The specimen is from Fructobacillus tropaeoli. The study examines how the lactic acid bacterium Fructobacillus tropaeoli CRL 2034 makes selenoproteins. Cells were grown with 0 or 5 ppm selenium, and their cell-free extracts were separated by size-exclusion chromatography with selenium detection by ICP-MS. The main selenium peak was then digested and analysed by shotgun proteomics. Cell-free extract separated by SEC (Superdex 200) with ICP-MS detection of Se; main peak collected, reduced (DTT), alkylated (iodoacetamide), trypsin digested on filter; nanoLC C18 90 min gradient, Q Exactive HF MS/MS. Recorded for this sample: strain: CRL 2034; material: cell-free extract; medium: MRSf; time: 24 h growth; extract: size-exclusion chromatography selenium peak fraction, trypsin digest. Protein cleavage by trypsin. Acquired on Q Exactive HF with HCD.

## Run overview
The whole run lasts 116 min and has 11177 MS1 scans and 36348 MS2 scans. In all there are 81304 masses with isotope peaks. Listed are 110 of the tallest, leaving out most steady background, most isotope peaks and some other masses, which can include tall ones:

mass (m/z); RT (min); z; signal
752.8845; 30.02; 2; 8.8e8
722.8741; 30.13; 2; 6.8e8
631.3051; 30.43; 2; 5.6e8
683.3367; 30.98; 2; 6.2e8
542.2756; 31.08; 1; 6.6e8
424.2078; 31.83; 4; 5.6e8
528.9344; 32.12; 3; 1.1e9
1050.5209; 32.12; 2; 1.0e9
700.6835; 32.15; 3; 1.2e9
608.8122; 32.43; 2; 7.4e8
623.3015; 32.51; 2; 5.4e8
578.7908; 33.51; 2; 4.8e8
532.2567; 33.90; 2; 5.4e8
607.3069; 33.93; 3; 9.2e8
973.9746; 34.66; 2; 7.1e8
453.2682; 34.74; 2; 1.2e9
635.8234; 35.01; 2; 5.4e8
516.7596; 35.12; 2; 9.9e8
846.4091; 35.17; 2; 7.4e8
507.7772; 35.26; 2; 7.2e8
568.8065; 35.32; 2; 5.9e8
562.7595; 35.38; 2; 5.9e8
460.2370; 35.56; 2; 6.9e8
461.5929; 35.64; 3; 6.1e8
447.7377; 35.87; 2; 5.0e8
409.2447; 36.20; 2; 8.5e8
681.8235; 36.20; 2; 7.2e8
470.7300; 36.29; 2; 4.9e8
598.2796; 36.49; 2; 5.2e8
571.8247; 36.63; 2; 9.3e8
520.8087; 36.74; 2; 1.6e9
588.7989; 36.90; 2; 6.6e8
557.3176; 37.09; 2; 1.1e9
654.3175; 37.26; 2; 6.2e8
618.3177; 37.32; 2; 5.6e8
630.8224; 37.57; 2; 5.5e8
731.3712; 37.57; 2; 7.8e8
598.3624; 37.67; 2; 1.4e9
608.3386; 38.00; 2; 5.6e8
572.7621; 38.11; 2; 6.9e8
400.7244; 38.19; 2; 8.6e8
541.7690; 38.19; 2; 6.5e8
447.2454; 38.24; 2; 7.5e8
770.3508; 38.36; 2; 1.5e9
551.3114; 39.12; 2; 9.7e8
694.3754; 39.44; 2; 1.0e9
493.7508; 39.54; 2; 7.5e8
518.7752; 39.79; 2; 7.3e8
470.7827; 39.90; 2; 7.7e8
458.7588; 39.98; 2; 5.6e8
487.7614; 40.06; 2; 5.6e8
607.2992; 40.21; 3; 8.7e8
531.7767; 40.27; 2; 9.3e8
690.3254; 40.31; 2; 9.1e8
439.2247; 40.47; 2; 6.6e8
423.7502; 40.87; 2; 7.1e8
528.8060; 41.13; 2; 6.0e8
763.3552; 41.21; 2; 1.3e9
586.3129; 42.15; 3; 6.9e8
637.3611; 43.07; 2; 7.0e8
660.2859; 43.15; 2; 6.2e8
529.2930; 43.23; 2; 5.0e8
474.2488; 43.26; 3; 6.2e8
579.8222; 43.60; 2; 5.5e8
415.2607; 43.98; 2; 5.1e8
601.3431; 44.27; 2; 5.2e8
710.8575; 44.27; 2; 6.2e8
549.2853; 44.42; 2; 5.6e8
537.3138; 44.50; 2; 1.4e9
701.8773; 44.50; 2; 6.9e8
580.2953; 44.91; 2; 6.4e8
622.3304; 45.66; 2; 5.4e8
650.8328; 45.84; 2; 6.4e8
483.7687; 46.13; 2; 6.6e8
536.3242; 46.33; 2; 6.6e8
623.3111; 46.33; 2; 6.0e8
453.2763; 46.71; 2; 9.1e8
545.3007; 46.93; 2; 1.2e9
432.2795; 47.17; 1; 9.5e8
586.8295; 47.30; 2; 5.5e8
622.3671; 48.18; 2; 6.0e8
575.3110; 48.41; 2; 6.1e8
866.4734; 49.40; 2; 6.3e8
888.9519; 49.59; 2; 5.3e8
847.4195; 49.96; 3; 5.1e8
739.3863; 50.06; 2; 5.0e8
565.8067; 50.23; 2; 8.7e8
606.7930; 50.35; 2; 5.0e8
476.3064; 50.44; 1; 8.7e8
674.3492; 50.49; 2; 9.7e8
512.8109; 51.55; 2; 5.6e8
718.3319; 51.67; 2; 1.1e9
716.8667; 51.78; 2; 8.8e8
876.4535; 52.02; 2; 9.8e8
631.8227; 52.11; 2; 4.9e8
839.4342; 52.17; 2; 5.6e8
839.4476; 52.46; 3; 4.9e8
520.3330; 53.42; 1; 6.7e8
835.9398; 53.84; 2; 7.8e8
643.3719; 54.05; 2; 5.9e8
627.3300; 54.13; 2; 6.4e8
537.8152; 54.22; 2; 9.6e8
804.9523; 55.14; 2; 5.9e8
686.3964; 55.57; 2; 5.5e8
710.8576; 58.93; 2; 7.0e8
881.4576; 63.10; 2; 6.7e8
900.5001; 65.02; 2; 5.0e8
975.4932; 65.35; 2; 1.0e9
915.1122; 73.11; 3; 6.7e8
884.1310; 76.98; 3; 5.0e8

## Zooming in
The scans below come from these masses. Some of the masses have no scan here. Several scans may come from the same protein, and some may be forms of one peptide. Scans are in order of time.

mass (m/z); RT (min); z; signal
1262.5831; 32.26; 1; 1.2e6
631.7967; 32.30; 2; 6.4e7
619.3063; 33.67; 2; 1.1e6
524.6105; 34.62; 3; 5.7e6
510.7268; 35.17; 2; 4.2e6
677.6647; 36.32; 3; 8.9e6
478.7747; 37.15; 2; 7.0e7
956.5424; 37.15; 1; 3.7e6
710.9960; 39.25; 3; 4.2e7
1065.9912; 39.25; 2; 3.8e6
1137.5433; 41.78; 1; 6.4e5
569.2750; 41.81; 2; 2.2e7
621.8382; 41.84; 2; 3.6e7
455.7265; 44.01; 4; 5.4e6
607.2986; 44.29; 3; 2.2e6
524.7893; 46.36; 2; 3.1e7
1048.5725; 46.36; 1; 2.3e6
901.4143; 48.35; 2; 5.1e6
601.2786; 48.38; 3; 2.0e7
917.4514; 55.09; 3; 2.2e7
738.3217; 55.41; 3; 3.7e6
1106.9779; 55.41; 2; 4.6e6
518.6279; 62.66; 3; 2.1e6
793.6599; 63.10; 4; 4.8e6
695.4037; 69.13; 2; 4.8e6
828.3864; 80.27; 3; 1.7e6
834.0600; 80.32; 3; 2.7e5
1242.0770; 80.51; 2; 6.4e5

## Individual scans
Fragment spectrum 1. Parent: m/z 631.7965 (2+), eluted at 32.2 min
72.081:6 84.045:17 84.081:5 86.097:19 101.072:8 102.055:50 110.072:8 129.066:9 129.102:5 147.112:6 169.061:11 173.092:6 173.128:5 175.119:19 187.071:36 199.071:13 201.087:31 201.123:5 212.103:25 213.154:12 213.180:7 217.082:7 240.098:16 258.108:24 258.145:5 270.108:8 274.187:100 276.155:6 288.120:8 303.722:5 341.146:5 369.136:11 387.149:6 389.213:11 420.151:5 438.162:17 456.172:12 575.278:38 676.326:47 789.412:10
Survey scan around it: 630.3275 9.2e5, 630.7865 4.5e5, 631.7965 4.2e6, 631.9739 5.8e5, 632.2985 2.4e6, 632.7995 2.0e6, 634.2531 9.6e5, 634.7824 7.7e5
Putative peptide: EGAESLTGEDVR
Match confidence: 99%
Fragment annotation: 175.119 [y1], 274.187 [y2], 389.213 [y3], 575.278 [y5], 676.326 [y6], 789.412 [y7], 187.071 [b2], 258.108 [b3], 387.149 [b4], 169.061 [b2-H2O], 240.098 [b3-H2O], 369.136 [b4-H2O], 456.172 [b5-H2O], 102.055 [a1], 101.072 [internal GA-CO], 129.066 [internal GA], 173.092 [internal AE-CO], 173.128 [internal SL-CO], 199.071 [internal ES-H2O], 201.087 [internal AE], 201.123 [internal SL], 217.082 [internal ES], 270.108 [internal AES-H2O], 288.120 [internal AES], 72.081 [V immonium], 84.045 [E-H2O immonium], 86.097 [L/I immonium]

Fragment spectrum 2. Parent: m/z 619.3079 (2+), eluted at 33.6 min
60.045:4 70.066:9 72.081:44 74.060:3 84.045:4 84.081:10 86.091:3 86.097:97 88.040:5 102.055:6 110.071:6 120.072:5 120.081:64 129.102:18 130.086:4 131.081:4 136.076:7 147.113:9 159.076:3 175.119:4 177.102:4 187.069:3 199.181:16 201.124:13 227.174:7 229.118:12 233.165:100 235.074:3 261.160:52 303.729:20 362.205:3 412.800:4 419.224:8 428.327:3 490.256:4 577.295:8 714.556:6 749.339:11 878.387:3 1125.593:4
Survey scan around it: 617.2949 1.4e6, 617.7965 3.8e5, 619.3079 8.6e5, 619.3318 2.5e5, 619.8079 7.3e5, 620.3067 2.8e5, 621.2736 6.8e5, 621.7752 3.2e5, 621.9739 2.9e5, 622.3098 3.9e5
Putative peptide: FIVEGDSAGGSAK
Match confidence: 75%
Close rivals: FLVEGDSAGGSAK [20%]
The I/L forms fit the peaks equally well.
Fragment annotation (first sequence): 147.113 [y1], 362.205 [y4], 419.224 [y5], 490.256 [y6], 577.295 [y7], 749.339 [y9], 878.387 [y10], 261.160 [b2], 129.102 [y1-H2O], 130.086 [y1-NH3], 201.124 [y2-NH3], 233.165 [a2], 131.081 [internal SA-CO], 159.076 [internal SA], 229.118 [internal VE], 60.045 [S immonium], 72.081 [V immonium], 84.045 [E-H2O immonium], 84.081 [K-NH3 immonium], 86.097 [L/I immonium], 88.040 [D immonium], 102.055 [E immonium], 120.081 [F immonium]

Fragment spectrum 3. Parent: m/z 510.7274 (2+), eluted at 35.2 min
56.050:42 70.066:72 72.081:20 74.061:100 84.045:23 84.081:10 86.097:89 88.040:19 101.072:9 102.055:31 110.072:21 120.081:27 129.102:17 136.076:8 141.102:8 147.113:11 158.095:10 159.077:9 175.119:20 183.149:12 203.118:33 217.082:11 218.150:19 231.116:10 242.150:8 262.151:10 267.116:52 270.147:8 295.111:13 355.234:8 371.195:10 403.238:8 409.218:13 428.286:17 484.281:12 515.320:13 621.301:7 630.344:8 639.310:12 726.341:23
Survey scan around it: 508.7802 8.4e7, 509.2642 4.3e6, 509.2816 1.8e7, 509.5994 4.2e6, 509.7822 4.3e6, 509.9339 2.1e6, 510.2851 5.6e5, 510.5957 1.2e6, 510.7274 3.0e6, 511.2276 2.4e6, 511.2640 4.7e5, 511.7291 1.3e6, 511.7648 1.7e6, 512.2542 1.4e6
Putative peptide: M(ox)FSETFSR
Match confidence: 99%
Fragment annotation: 175.119 [y1], 262.151 [y2], 409.218 [y3], 639.310 [y5], 726.341 [y6], 295.111 [b2], 621.301 [y5-H2O], 267.116 [a2], 74.061 [T immonium], 84.045 [E-H2O immonium], 102.055 [E immonium], 120.081 [F immonium]

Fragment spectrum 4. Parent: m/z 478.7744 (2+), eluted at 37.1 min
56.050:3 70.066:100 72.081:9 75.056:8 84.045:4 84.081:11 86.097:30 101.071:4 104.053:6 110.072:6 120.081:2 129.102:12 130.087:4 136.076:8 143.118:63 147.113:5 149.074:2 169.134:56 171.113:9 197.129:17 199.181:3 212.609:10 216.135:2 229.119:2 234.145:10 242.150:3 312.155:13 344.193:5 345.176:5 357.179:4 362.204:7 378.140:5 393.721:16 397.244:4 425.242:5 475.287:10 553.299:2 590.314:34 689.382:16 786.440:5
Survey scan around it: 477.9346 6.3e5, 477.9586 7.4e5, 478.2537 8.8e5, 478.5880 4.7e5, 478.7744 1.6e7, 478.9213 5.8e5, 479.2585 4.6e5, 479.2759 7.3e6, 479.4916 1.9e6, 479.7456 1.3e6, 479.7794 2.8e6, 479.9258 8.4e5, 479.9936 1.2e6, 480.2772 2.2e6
Putative peptide: GIPVDIQSK
Match confidence: 99%
Fragment annotation: 147.113 [y1], 234.145 [y2], 362.204 [y3], 475.287 [y4], 590.314 [y5], 689.382 [y6], 786.440 [y7], 393.721 [y7^2+], 171.113 [b2], 129.102 [y1-H2O], 130.087 [y1-NH3], 216.135 [y2-H2O], 344.193 [y3-H2O], 345.176 [y3-NH3], 143.118 [a2], 169.134 [internal PV-CO], 197.129 [internal PV], 229.119 [internal DI], 242.150 [internal IQ], 312.155 [internal PVD], 357.179 [internal DIQ], 425.242 [internal IPVD], 553.299 [internal PVDIQ], 70.066 [P immonium], 72.081 [V immonium], 84.045 [Q-NH3 immonium], 84.081 [K-NH3 immonium], 86.097 [L/I immonium], 101.071 [Q immonium]

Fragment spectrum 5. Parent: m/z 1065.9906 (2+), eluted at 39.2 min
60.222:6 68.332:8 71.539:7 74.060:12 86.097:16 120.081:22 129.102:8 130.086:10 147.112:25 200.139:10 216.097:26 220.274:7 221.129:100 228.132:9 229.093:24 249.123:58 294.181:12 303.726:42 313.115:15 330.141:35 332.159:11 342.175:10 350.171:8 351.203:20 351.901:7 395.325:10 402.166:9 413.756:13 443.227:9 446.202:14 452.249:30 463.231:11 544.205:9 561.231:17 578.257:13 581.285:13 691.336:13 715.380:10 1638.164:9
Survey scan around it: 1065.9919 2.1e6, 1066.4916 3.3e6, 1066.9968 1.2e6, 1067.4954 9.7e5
Putative peptide: TFTNNINTYEGGTHETGFK
Match confidence: 99%
Fragment annotation: 147.112 [y1], 294.181 [y2], 351.203 [y3], 452.249 [y4], 249.123 [b2], 350.171 [b3], 578.257 [b5], 691.336 [b6], 129.102 [y1-H2O], 130.086 [y1-NH3], 332.159 [b3-H2O], 446.202 [b4-H2O], 561.231 [b5-NH3], 74.060 [a1], 221.129 [a2], 200.139 [internal NI-CO], 216.097 [internal TN], 228.132 [internal NI], 229.093 [internal NN], 330.141 [internal TNN], 342.175 [internal NNI], 443.227 [internal TNNI], 86.097 [L/I immonium], 120.081 [F immonium]

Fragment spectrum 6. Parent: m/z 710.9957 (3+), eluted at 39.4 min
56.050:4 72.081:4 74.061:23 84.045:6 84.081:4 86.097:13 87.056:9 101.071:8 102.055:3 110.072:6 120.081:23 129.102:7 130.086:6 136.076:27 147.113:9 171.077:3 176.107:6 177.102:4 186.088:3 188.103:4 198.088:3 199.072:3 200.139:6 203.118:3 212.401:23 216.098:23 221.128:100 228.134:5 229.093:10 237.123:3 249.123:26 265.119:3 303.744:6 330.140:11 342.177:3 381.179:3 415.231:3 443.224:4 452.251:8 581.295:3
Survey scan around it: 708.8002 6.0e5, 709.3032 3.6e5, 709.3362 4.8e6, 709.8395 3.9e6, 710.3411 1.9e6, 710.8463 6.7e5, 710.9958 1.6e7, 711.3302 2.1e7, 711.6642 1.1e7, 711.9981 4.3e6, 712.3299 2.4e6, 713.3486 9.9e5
Same neutral mass as scan 5, in a different charge state and at about the same time. Shared peaks include scan 5's b2, y1 and y4.
Putative peptide: TFTNNINTYEGGTHETGFK
Match confidence: 90%
Fragment annotation: 147.113 [y1], 74.061 [y1^2+], 176.107 [y3^2+], 452.251 [y4], 581.295 [y5], 249.123 [b2], 129.102 [y1-H2O], 130.086 [y1-NH3], 221.128 [a2], 188.103 [internal TN-CO], 198.088 [internal TN-H2O], 200.139 [internal NI-CO], 216.098 [internal TN], 228.134 [internal NI], 229.093 [internal NN], 237.123 [internal TY-CO], 265.119 [internal TY], 330.140 [internal TNN], 342.177 [internal NNI], 443.224 [internal TNNI], 84.045 [E-H2O immonium], 84.081 [K-NH3 immonium], 86.097 [L/I immonium], 87.056 [N immonium], 102.055 [E immonium], 110.072 [H immonium], 120.081 [F immonium], 136.076 [Y immonium]

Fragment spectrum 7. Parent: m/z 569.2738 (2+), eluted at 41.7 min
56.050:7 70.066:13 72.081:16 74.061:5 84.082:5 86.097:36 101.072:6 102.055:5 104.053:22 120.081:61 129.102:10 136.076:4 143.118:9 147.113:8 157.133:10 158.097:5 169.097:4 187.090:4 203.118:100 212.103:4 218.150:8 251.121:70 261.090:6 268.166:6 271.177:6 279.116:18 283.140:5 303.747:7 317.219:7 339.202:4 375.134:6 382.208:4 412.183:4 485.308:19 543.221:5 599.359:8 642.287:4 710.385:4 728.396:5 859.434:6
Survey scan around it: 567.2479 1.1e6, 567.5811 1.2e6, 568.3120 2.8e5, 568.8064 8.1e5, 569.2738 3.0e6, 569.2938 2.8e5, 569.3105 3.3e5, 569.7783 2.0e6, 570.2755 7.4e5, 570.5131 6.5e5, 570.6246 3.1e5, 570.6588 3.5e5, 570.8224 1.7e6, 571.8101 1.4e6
Putative peptide: FMMENPAVAK
Match confidence: 99%
Fragment annotation: 147.113 [y1], 218.150 [y2], 317.219 [y3], 485.308 [y5], 728.396 [y7], 859.434 [y8], 279.116 [b2], 129.102 [y1-H2O], 710.385 [y7-H2O], 251.121 [a2], 169.097 [internal PA], 212.103 [internal NP], 261.090 [internal ME], 268.166 [internal PAV], 283.140 [internal NPA], 339.202 [internal PAVA], 375.134 [internal MEN], 382.208 [internal NPAV], 412.183 [internal ENPA], 70.066 [P immonium], 72.081 [V immonium], 84.082 [K-NH3 immonium], 102.055 [E immonium], 104.053 [M immonium], 120.081 [F immonium]

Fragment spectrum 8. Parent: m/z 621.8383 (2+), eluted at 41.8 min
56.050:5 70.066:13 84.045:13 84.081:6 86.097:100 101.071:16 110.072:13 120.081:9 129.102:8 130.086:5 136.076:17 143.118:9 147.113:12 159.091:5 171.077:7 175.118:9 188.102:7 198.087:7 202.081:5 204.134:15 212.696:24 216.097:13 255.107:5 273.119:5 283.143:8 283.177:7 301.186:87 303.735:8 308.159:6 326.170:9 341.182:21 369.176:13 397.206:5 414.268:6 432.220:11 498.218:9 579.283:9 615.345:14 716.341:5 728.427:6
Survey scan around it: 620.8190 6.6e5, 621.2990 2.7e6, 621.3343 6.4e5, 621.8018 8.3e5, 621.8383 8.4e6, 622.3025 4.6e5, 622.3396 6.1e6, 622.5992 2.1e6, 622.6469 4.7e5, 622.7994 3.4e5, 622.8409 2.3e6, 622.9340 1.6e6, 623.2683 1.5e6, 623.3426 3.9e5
Putative peptide: QSGLEISNLPGK
Match confidence: 99%
Fragment annotation: 147.113 [y1], 204.134 [y2], 301.186 [y3], 414.268 [y4], 615.345 [y6], 728.427 [y7], 216.097 [b2], 273.119 [b3], 129.102 [y1-H2O], 130.086 [y1-NH3], 283.177 [y3-H2O], 198.087 [b2-H2O], 255.107 [b3-H2O], 369.176 [b4-NH3], 498.218 [b5-NH3], 101.071 [a1], 188.102 [a2], 202.081 [internal SN], 70.066 [P immonium], 84.045 [E-H2O immonium], 84.081 [K-NH3 immonium], 86.097 [L/I immonium]

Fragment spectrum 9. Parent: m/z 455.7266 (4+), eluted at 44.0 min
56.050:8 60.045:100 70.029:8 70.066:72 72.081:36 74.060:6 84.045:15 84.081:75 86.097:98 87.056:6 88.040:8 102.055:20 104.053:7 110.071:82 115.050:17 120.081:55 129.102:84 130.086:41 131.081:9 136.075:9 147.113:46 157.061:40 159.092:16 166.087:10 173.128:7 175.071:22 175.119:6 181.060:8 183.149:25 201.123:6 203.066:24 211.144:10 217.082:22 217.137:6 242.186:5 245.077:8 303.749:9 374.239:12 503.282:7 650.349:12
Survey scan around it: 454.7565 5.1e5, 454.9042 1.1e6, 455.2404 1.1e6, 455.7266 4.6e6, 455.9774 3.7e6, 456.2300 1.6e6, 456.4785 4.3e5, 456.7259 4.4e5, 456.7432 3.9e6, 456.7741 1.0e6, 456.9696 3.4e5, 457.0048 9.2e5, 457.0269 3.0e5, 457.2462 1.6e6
Putative peptide: SDEPLKESFHFEGGIK
Match confidence: 90%
Fragment annotation: 147.113 [y1], 74.060 [y1^2+], 374.239 [y4], 503.282 [y5], 650.349 [y6], 203.066 [b2], 129.102 [y1-H2O], 130.086 [y1-NH3], 242.186 [y2-H2O], 60.045 [a1], 175.071 [a2], 87.056 [internal GG-CO], 115.050 [internal GG], 183.149 [internal PL-CO], 211.144 [internal PL], 217.082 [internal ES], 245.077 [internal DE], 70.066 [P immonium], 84.045 [E-H2O immonium], 84.081 [K-NH3 immonium], 86.097 [L/I immonium], 88.040 [D immonium], 102.055 [E immonium], 110.071 [H immonium], 120.081 [F immonium]

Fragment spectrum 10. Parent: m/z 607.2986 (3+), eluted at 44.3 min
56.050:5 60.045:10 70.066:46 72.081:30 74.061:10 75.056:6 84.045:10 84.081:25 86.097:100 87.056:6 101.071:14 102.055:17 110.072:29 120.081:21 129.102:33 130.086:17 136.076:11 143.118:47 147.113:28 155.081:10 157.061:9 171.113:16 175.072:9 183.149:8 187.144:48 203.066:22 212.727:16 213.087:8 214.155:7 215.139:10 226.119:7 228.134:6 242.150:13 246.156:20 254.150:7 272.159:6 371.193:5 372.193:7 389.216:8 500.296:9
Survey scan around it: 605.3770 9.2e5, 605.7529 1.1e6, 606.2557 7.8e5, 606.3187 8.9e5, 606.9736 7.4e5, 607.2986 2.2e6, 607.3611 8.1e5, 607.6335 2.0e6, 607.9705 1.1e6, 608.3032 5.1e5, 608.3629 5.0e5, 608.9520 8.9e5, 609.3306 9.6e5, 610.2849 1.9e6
Putative peptide: SDEPLKESFHFEGGIK
Match confidence: 40%
Fragment annotation: 147.113 [y1], 74.061 [y1^2+], 203.066 [b2], 129.102 [y1-H2O], 130.086 [y1-NH3], 60.045 [a1], 175.072 [a2], 143.118 [internal GI-CO], 171.113 [internal GI], 228.134 [internal GGI], 70.066 [P immonium], 84.045 [E-H2O immonium], 84.081 [K-NH3 immonium], 86.097 [L/I immonium], 102.055 [E immonium], 110.072 [H immonium], 120.081 [F immonium]

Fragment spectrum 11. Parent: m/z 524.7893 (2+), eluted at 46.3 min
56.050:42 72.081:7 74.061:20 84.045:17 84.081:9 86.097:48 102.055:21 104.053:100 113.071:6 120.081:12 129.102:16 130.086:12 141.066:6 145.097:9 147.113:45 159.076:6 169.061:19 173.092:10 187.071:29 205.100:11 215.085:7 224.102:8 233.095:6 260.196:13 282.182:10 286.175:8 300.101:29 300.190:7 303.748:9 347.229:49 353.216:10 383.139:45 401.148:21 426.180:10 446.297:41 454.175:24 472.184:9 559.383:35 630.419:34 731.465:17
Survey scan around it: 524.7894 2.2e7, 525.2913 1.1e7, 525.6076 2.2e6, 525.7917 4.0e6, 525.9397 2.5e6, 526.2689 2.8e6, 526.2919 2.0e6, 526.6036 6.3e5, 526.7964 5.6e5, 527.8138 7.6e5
Putative peptide: EGMTAIVSIK
Match confidence: 99%
Fragment annotation: 147.113 [y1], 260.196 [y2], 347.229 [y3], 446.297 [y4], 559.383 [y5], 630.419 [y6], 731.465 [y7], 187.071 [b2], 129.102 [y1-H2O], 130.086 [y1-NH3], 169.061 [b2-H2O], 300.101 [b3-H2O], 401.148 [b4-H2O], 472.184 [b5-H2O], 102.055 [a1], 159.076 [a2], 145.097 [internal TA-CO], 173.092 [internal TA], 205.100 [internal MT-CO], 215.085 [internal MT-H2O], 233.095 [internal MT], 282.182 [internal IVS-H2O], 286.175 [internal TAI], 300.190 [internal IVS], 72.081 [V immonium], 74.061 [T immonium], 84.045 [E-H2O immonium], 84.081 [K-NH3 immonium], 86.097 [L/I immonium], 104.053 [M immonium]

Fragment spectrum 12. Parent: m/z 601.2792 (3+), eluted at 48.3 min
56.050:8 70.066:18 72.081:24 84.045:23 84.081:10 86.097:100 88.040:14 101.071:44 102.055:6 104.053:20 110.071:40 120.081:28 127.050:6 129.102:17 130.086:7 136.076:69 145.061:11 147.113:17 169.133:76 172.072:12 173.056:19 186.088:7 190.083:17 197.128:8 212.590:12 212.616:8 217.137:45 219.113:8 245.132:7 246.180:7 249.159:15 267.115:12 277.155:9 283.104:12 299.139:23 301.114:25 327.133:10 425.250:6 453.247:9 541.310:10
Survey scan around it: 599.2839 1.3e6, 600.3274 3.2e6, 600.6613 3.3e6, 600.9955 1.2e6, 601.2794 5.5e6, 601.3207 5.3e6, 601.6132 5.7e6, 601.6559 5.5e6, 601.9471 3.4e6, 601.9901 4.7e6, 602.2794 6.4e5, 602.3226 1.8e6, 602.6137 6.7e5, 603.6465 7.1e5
Putative peptide: DGQLYYMDFQTGHVK
Match confidence: 90%
Fragment annotation: 147.113 [y1], 246.180 [y2], 541.310 [y5], 173.056 [b2], 301.114 [b3], 129.102 [y1-H2O], 130.086 [y1-NH3], 283.104 [b3-H2O], 88.040 [a1], 145.061 [a2], 186.088 [internal GQ], 249.159 [internal LY-CO], 277.155 [internal LY], 299.139 [internal YY-CO], 327.133 [internal YY], 72.081 [V immonium], 84.045 [Q-NH3 immonium], 84.081 [K-NH3 immonium], 86.097 [L/I immonium], 101.071 [Q immonium], 104.053 [M immonium], 110.071 [H immonium], 120.081 [F immonium], 136.076 [Y immonium]

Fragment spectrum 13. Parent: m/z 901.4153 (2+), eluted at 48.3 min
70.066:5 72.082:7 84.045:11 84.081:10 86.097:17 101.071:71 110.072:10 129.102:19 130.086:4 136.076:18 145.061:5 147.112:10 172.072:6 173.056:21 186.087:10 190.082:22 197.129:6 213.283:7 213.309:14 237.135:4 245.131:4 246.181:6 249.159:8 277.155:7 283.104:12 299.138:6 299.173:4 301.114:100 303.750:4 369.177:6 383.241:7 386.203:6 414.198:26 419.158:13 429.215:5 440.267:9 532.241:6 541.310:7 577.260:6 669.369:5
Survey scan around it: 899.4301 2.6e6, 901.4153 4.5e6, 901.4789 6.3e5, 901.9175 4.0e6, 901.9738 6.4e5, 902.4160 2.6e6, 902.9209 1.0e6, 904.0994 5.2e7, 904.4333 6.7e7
The same neutral mass as scan 12, at another charge and at about the same time. The peaks in common include that scan's b2, b3, y1, y2 and y5.
Putative peptide: DGQLYYMDFQTGHVK
Match confidence: 99%
Fragment annotation: 147.112 [y1], 246.181 [y2], 383.241 [y3], 541.310 [y5], 669.369 [y6], 173.056 [b2], 301.114 [b3], 414.198 [b4], 577.260 [b5], 129.102 [y1-H2O], 130.086 [y1-NH3], 283.104 [b3-H2O], 145.061 [a2], 386.203 [a4], 186.087 [internal GQ], 237.135 [internal HV], 249.159 [internal LY-CO], 277.155 [internal LY], 299.173 [internal GQL], 72.082 [V immonium], 84.045 [Q-NH3 immonium], 84.081 [K-NH3 immonium], 86.097 [L/I immonium], 101.071 [Q immonium], 110.072 [H immonium], 136.076 [Y immonium]

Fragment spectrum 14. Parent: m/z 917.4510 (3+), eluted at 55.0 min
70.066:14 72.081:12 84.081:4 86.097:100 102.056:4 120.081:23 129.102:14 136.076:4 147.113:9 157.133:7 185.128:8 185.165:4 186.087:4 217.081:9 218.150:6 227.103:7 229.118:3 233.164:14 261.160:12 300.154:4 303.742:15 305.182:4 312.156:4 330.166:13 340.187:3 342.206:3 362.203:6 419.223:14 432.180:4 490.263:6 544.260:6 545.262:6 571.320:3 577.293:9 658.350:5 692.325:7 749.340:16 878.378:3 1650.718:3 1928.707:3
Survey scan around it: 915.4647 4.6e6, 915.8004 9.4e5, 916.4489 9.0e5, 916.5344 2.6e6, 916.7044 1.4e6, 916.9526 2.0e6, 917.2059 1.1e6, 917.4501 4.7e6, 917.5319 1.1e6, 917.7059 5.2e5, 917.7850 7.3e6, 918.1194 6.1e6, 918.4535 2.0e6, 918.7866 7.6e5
Putative peptide: LADNTSKDPEISELFIVEGDSAGGSAK
Match confidence: 90%
Fragment annotation: 147.113 [y1], 218.150 [y2], 305.182 [y3], 362.203 [y4], 419.223 [y5], 490.263 [y6], 577.293 [y7], 692.325 [y8], 749.340 [y9], 878.378 [y10], 185.128 [b2], 300.154 [b3], 129.102 [y1-H2O], 157.133 [a2], 186.087 [internal AGG], 217.081 [internal SE], 227.103 [internal PE], 229.118 [internal VE], 233.164 [internal LF-CO], 261.160 [internal LF], 312.156 [internal EIS-H2O], 330.166 [internal EIS], 340.187 [internal PEI], 70.066 [P immonium], 72.081 [V immonium], 84.081 [K-NH3 immonium], 86.097 [L/I immonium], 102.056 [E immonium], 120.081 [F immonium]

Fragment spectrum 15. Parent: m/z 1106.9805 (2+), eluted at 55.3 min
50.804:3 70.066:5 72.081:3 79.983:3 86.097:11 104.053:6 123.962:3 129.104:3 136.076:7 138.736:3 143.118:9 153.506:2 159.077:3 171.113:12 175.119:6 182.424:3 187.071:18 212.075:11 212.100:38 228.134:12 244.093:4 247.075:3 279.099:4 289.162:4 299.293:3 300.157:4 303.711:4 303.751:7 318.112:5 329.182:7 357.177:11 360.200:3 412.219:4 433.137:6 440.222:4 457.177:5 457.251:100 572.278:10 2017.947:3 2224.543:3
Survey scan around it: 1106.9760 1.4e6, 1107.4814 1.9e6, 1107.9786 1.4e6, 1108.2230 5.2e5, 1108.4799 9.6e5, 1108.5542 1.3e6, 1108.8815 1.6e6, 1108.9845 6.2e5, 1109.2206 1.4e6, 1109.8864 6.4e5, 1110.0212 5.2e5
Putative peptide: GLGEMDYDQLADTTMDPANR
Match confidence: 90%
Fragment annotation: 175.119 [y1], 289.162 [y2], 360.200 [y3], 457.251 [y4], 572.278 [y5], 171.113 [b2], 228.134 [b3], 357.177 [b4], 440.222 [y4-NH3], 143.118 [a2], 329.182 [a4], 159.077 [internal GE-CO], 187.071 [internal GE], 244.093 [internal DQ], 247.075 [internal MD], 279.099 [internal DY], 300.157 [internal LGE], 318.112 [internal GEM], 433.137 [internal GEMD], 70.066 [P immonium], 86.097 [L/I immonium], 104.053 [M immonium], 136.076 [Y immonium]

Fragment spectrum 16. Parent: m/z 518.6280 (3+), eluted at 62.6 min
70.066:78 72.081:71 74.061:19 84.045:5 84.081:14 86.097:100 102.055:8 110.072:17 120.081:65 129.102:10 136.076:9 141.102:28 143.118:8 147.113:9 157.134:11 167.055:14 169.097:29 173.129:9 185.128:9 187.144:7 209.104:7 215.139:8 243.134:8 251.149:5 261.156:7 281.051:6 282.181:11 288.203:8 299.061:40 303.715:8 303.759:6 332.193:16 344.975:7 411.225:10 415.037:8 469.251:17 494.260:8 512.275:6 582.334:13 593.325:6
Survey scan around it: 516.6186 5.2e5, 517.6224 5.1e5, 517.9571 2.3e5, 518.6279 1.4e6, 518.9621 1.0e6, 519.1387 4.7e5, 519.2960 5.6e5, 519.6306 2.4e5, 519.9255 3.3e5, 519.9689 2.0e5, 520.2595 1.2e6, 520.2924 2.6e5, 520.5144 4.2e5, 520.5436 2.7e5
Putative peptide: PALETVFTILHAGGK
Match confidence: 99%
Fragment annotation: 147.113 [y1], 74.061 [y1^2+], 261.156 [y3], 332.193 [y4], 469.251 [y5], 582.334 [y6], 169.097 [b2], 282.181 [b3], 411.225 [b4], 512.275 [b5], 129.102 [y1-H2O], 494.260 [b5-H2O], 593.325 [b6-H2O], 141.102 [a2], 157.134 [internal AL-CO], 185.128 [internal AL], 187.144 [internal TI-CO], 209.104 [internal HA], 215.139 [internal TI], 243.134 [internal LE], 251.149 [internal LH], 70.066 [P immonium], 72.081 [V immonium], 84.045 [E-H2O immonium], 84.081 [K-NH3 immonium], 86.097 [L/I immonium], 102.055 [E immonium], 110.072 [H immonium], 120.081 [F immonium]

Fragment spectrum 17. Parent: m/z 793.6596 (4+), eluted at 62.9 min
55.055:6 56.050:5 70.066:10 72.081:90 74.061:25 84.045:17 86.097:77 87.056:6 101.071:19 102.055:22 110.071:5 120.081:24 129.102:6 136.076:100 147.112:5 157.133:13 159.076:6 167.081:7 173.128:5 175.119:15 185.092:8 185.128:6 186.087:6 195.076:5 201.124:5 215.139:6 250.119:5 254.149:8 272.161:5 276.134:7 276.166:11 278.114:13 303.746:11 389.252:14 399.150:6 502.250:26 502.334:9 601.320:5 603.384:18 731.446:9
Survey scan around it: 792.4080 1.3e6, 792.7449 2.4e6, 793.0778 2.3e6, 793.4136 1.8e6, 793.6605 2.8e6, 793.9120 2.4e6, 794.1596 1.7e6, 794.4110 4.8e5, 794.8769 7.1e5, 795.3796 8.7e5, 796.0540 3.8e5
Putative peptide: GTIVHFKPDADIFQETTVYNYQTLLTR selected as M+1
Match confidence: 85%
Fragment annotation: 175.119 [y1], 276.166 [y2], 389.252 [y3], 502.334 [y4], 603.384 [y5], 731.446 [y6], 159.076 [b2], 272.161 [b3], 254.149 [b3-H2O], 173.128 [internal TV-CO], 201.124 [internal TV], 215.139 [internal TI], 250.119 [internal YN-CO], 276.134 [internal FQ], 278.114 [internal YN], 399.150 [internal PDAD], 70.066 [P immonium], 72.081 [V immonium], 74.061 [T immonium], 84.045 [E-H2O immonium], 86.097 [L/I immonium], 87.056 [N immonium], 101.071 [Q immonium], 102.055 [E immonium], 110.071 [H immonium], 120.081 [F immonium], 136.076 [Y immonium]

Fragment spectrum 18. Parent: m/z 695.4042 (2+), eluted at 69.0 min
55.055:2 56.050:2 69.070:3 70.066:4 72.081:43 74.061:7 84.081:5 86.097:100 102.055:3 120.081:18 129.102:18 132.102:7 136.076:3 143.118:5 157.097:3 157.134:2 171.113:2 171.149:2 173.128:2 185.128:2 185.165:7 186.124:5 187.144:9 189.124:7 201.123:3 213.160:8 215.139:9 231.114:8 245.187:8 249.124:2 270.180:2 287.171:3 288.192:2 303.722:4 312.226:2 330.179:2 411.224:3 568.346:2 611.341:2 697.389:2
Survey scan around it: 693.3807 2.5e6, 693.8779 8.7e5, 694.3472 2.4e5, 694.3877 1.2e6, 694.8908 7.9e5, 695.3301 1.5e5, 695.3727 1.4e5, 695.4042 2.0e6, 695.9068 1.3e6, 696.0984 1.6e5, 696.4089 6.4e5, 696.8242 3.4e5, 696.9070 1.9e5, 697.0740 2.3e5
Putative peptide: TGKPALETVFTIL
Match confidence: 50%
Fragment annotation: 132.102 [y1], 245.187 [y2], 287.171 [b3], 568.346 [b6], 697.389 [b7], 74.061 [a1], 157.134 [internal AL-CO], 173.128 [internal TV-CO], 185.128 [internal AL], 186.124 [internal GK], 187.144 [internal TI-CO], 201.123 [internal TV], 215.139 [internal TI], 231.114 [internal FT-H2O], 249.124 [internal FT], 411.224 [internal PALE], 611.341 [internal PALETV], 70.066 [P immonium], 72.081 [V immonium], 84.081 [K-NH3 immonium], 86.097 [L/I immonium], 102.055 [E immonium], 120.081 [F immonium]

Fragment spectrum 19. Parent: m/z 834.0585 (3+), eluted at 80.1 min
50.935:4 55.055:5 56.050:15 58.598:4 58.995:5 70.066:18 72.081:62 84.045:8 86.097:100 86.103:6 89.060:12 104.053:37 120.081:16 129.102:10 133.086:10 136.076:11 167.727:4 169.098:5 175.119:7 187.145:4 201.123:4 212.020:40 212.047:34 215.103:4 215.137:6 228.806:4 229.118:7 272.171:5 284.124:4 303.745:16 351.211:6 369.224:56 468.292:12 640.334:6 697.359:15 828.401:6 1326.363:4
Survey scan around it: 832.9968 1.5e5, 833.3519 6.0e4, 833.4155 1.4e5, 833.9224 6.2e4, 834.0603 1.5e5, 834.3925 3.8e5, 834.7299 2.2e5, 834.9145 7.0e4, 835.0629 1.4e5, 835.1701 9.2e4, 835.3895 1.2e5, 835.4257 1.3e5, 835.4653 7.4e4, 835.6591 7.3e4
Putative peptide: VDPADAEEADAVIDM(ox)LMGGDVPPR selected as M+1
Match confidence: 85%
Fragment annotation: 175.119 [y1], 272.171 [y2], 369.224 [y3], 468.292 [y4], 640.334 [y6], 697.359 [y7], 828.401 [y8], 215.103 [b2], 351.211 [y3-H2O], 169.098 [internal PA], 201.123 [internal ID-CO], 229.118 [internal ID], 284.124 [internal DPA], 70.066 [P immonium], 72.081 [V immonium], 84.045 [E-H2O immonium], 86.097 [L/I immonium], 104.053 [M immonium]

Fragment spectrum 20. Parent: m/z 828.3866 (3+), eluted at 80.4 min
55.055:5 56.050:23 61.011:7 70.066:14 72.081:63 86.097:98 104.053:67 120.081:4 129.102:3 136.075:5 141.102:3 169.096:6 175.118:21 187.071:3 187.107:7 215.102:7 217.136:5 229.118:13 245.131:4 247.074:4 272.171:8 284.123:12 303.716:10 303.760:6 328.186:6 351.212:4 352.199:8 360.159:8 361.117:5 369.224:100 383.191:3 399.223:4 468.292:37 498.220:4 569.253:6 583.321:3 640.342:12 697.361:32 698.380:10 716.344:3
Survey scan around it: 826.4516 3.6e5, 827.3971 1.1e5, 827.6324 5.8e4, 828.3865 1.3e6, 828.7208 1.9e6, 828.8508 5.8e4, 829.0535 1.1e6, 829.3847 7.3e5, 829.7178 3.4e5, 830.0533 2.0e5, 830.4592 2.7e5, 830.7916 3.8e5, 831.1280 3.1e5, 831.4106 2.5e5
Putative peptide: VDPADAEEADAVIDMLMGGDVPPR
Match confidence: 90%
Fragment annotation: 175.118 [y1], 272.171 [y2], 369.224 [y3], 468.292 [y4], 583.321 [y5], 640.342 [y6], 697.361 [y7], 215.102 [b2], 383.191 [b4], 498.220 [b5], 569.253 [b6], 351.212 [y3-H2O], 352.199 [y3-NH3], 187.107 [a2], 141.102 [internal PA-CO], 169.096 [internal PA], 187.071 [internal AD], 217.136 [internal ML-CO], 229.118 [internal ID], 245.131 [internal ML], 247.074 [internal DM], 284.123 [internal DPA], 328.186 [internal VID], 360.159 [internal IDM], 361.117 [internal MGGD], 399.223 [internal DAVI], 70.066 [P immonium], 72.081 [V immonium], 86.097 [L/I immonium], 104.053 [M immonium]

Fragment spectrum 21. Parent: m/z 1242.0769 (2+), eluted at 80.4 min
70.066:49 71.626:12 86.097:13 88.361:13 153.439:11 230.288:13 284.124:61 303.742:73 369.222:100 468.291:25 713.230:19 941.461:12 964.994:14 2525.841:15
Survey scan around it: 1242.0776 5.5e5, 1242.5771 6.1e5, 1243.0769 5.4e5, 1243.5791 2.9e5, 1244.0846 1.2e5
Putative peptide: VDPADAEEADAVIDMLMGGDVPPR
Match confidence: 60%
Fragment annotation: 369.222 [y3], 468.291 [y4], 284.124 [internal DPA], 70.066 [P immonium], 86.097 [L/I immonium]

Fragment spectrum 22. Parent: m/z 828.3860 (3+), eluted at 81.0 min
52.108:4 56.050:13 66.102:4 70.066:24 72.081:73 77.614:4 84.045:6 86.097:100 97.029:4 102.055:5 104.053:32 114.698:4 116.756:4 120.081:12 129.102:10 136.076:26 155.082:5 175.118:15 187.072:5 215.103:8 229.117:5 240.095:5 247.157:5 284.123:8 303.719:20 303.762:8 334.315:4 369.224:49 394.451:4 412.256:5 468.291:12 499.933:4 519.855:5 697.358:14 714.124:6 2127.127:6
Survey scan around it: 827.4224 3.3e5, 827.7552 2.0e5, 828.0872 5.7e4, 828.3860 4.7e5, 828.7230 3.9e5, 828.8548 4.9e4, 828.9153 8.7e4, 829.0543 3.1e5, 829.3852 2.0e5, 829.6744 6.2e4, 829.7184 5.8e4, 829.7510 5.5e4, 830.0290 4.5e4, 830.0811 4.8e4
Same precursor as scan 20. The peaks in common include scan 20's b2, y1, y3, y4 and y7.
Putative peptide: VDPADAEEADAVIDMLMGGDVPPR
Match confidence: 60%
Fragment annotation: 175.118 [y1], 369.224 [y3], 468.291 [y4], 697.358 [y7], 215.103 [b2], 187.072 [internal AD], 229.117 [internal ID], 284.123 [internal DPA], 70.066 [P immonium], 72.081 [V immonium], 84.045 [E-H2O immonium], 86.097 [L/I immonium], 102.055 [E immonium], 104.053 [M immonium]

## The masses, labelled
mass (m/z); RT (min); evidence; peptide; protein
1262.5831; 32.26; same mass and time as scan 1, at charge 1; EGAESLTGEDVR; gyrB
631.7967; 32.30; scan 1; EGAESLTGEDVR; gyrB
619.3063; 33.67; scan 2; FIVEGDSAGGSAK (I or L uncertain); gyrB
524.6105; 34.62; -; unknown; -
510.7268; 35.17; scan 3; M(ox)FSETFSR; gyrB
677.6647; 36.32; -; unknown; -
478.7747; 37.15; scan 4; GIPVDIQSK; gyrB
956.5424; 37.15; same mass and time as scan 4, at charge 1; GIPVDIQSK; gyrB
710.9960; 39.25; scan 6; TFTNNINTYEGGTHETGFK; gyrB
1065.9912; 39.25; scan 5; TFTNNINTYEGGTHETGFK; gyrB
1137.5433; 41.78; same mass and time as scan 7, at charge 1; FMMENPAVAK; gyrB
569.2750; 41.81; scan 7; FMMENPAVAK; gyrB
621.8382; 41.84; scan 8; QSGLEISNLPGK; gyrB
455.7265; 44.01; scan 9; SDEPLKESFHFEGGIK; gyrB
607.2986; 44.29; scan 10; SDEPLKESFHFEGGIK (only a guess); gyrB, if the peptide is right
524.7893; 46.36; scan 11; EGMTAIVSIK; gyrB
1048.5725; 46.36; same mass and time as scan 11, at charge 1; EGMTAIVSIK; gyrB
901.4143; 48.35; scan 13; DGQLYYMDFQTGHVK; gyrB
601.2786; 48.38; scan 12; DGQLYYMDFQTGHVK; gyrB
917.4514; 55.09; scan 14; LADNTSKDPEISELFIVEGDSAGGSAK; gyrB
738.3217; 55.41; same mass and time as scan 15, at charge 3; GLGEMDYDQLADTTMDPANR; gyrB
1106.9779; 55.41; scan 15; GLGEMDYDQLADTTMDPANR; gyrB
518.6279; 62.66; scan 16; PALETVFTILHAGGK; gyrB
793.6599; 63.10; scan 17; GTIVHFKPDADIFQETTVYNYQTLLTR selected as M+1; gyrB
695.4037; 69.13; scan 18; TGKPALETVFTIL (uncertain); gyrB, if the peptide is right
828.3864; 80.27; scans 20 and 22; VDPADAEEADAVIDMLMGGDVPPR; gyrB
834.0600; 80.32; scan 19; VDPADAEEADAVIDM(ox)LMGGDVPPR selected as M+1; gyrB
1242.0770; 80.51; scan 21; VDPADAEEADAVIDMLMGGDVPPR (uncertain); gyrB, if the peptide is right

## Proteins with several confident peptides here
- Scans 1, 2, 3, 4, 5, 6, 7, 8, 9, 11, 12, 13, 14, 15, 16, 17, 19 and 20: 15 peptides of DNA gyrase subunit B (gyrB, A0A3F3H2H0). These scans cover residues 102-110, 114-128, 162-176, 191-217, 237-252, 297-315, 334-355, 381-398, 424-462, 602-621 and 626-649 of its 665 residues. Scans 10, 18, 21 and 22 may belong here too.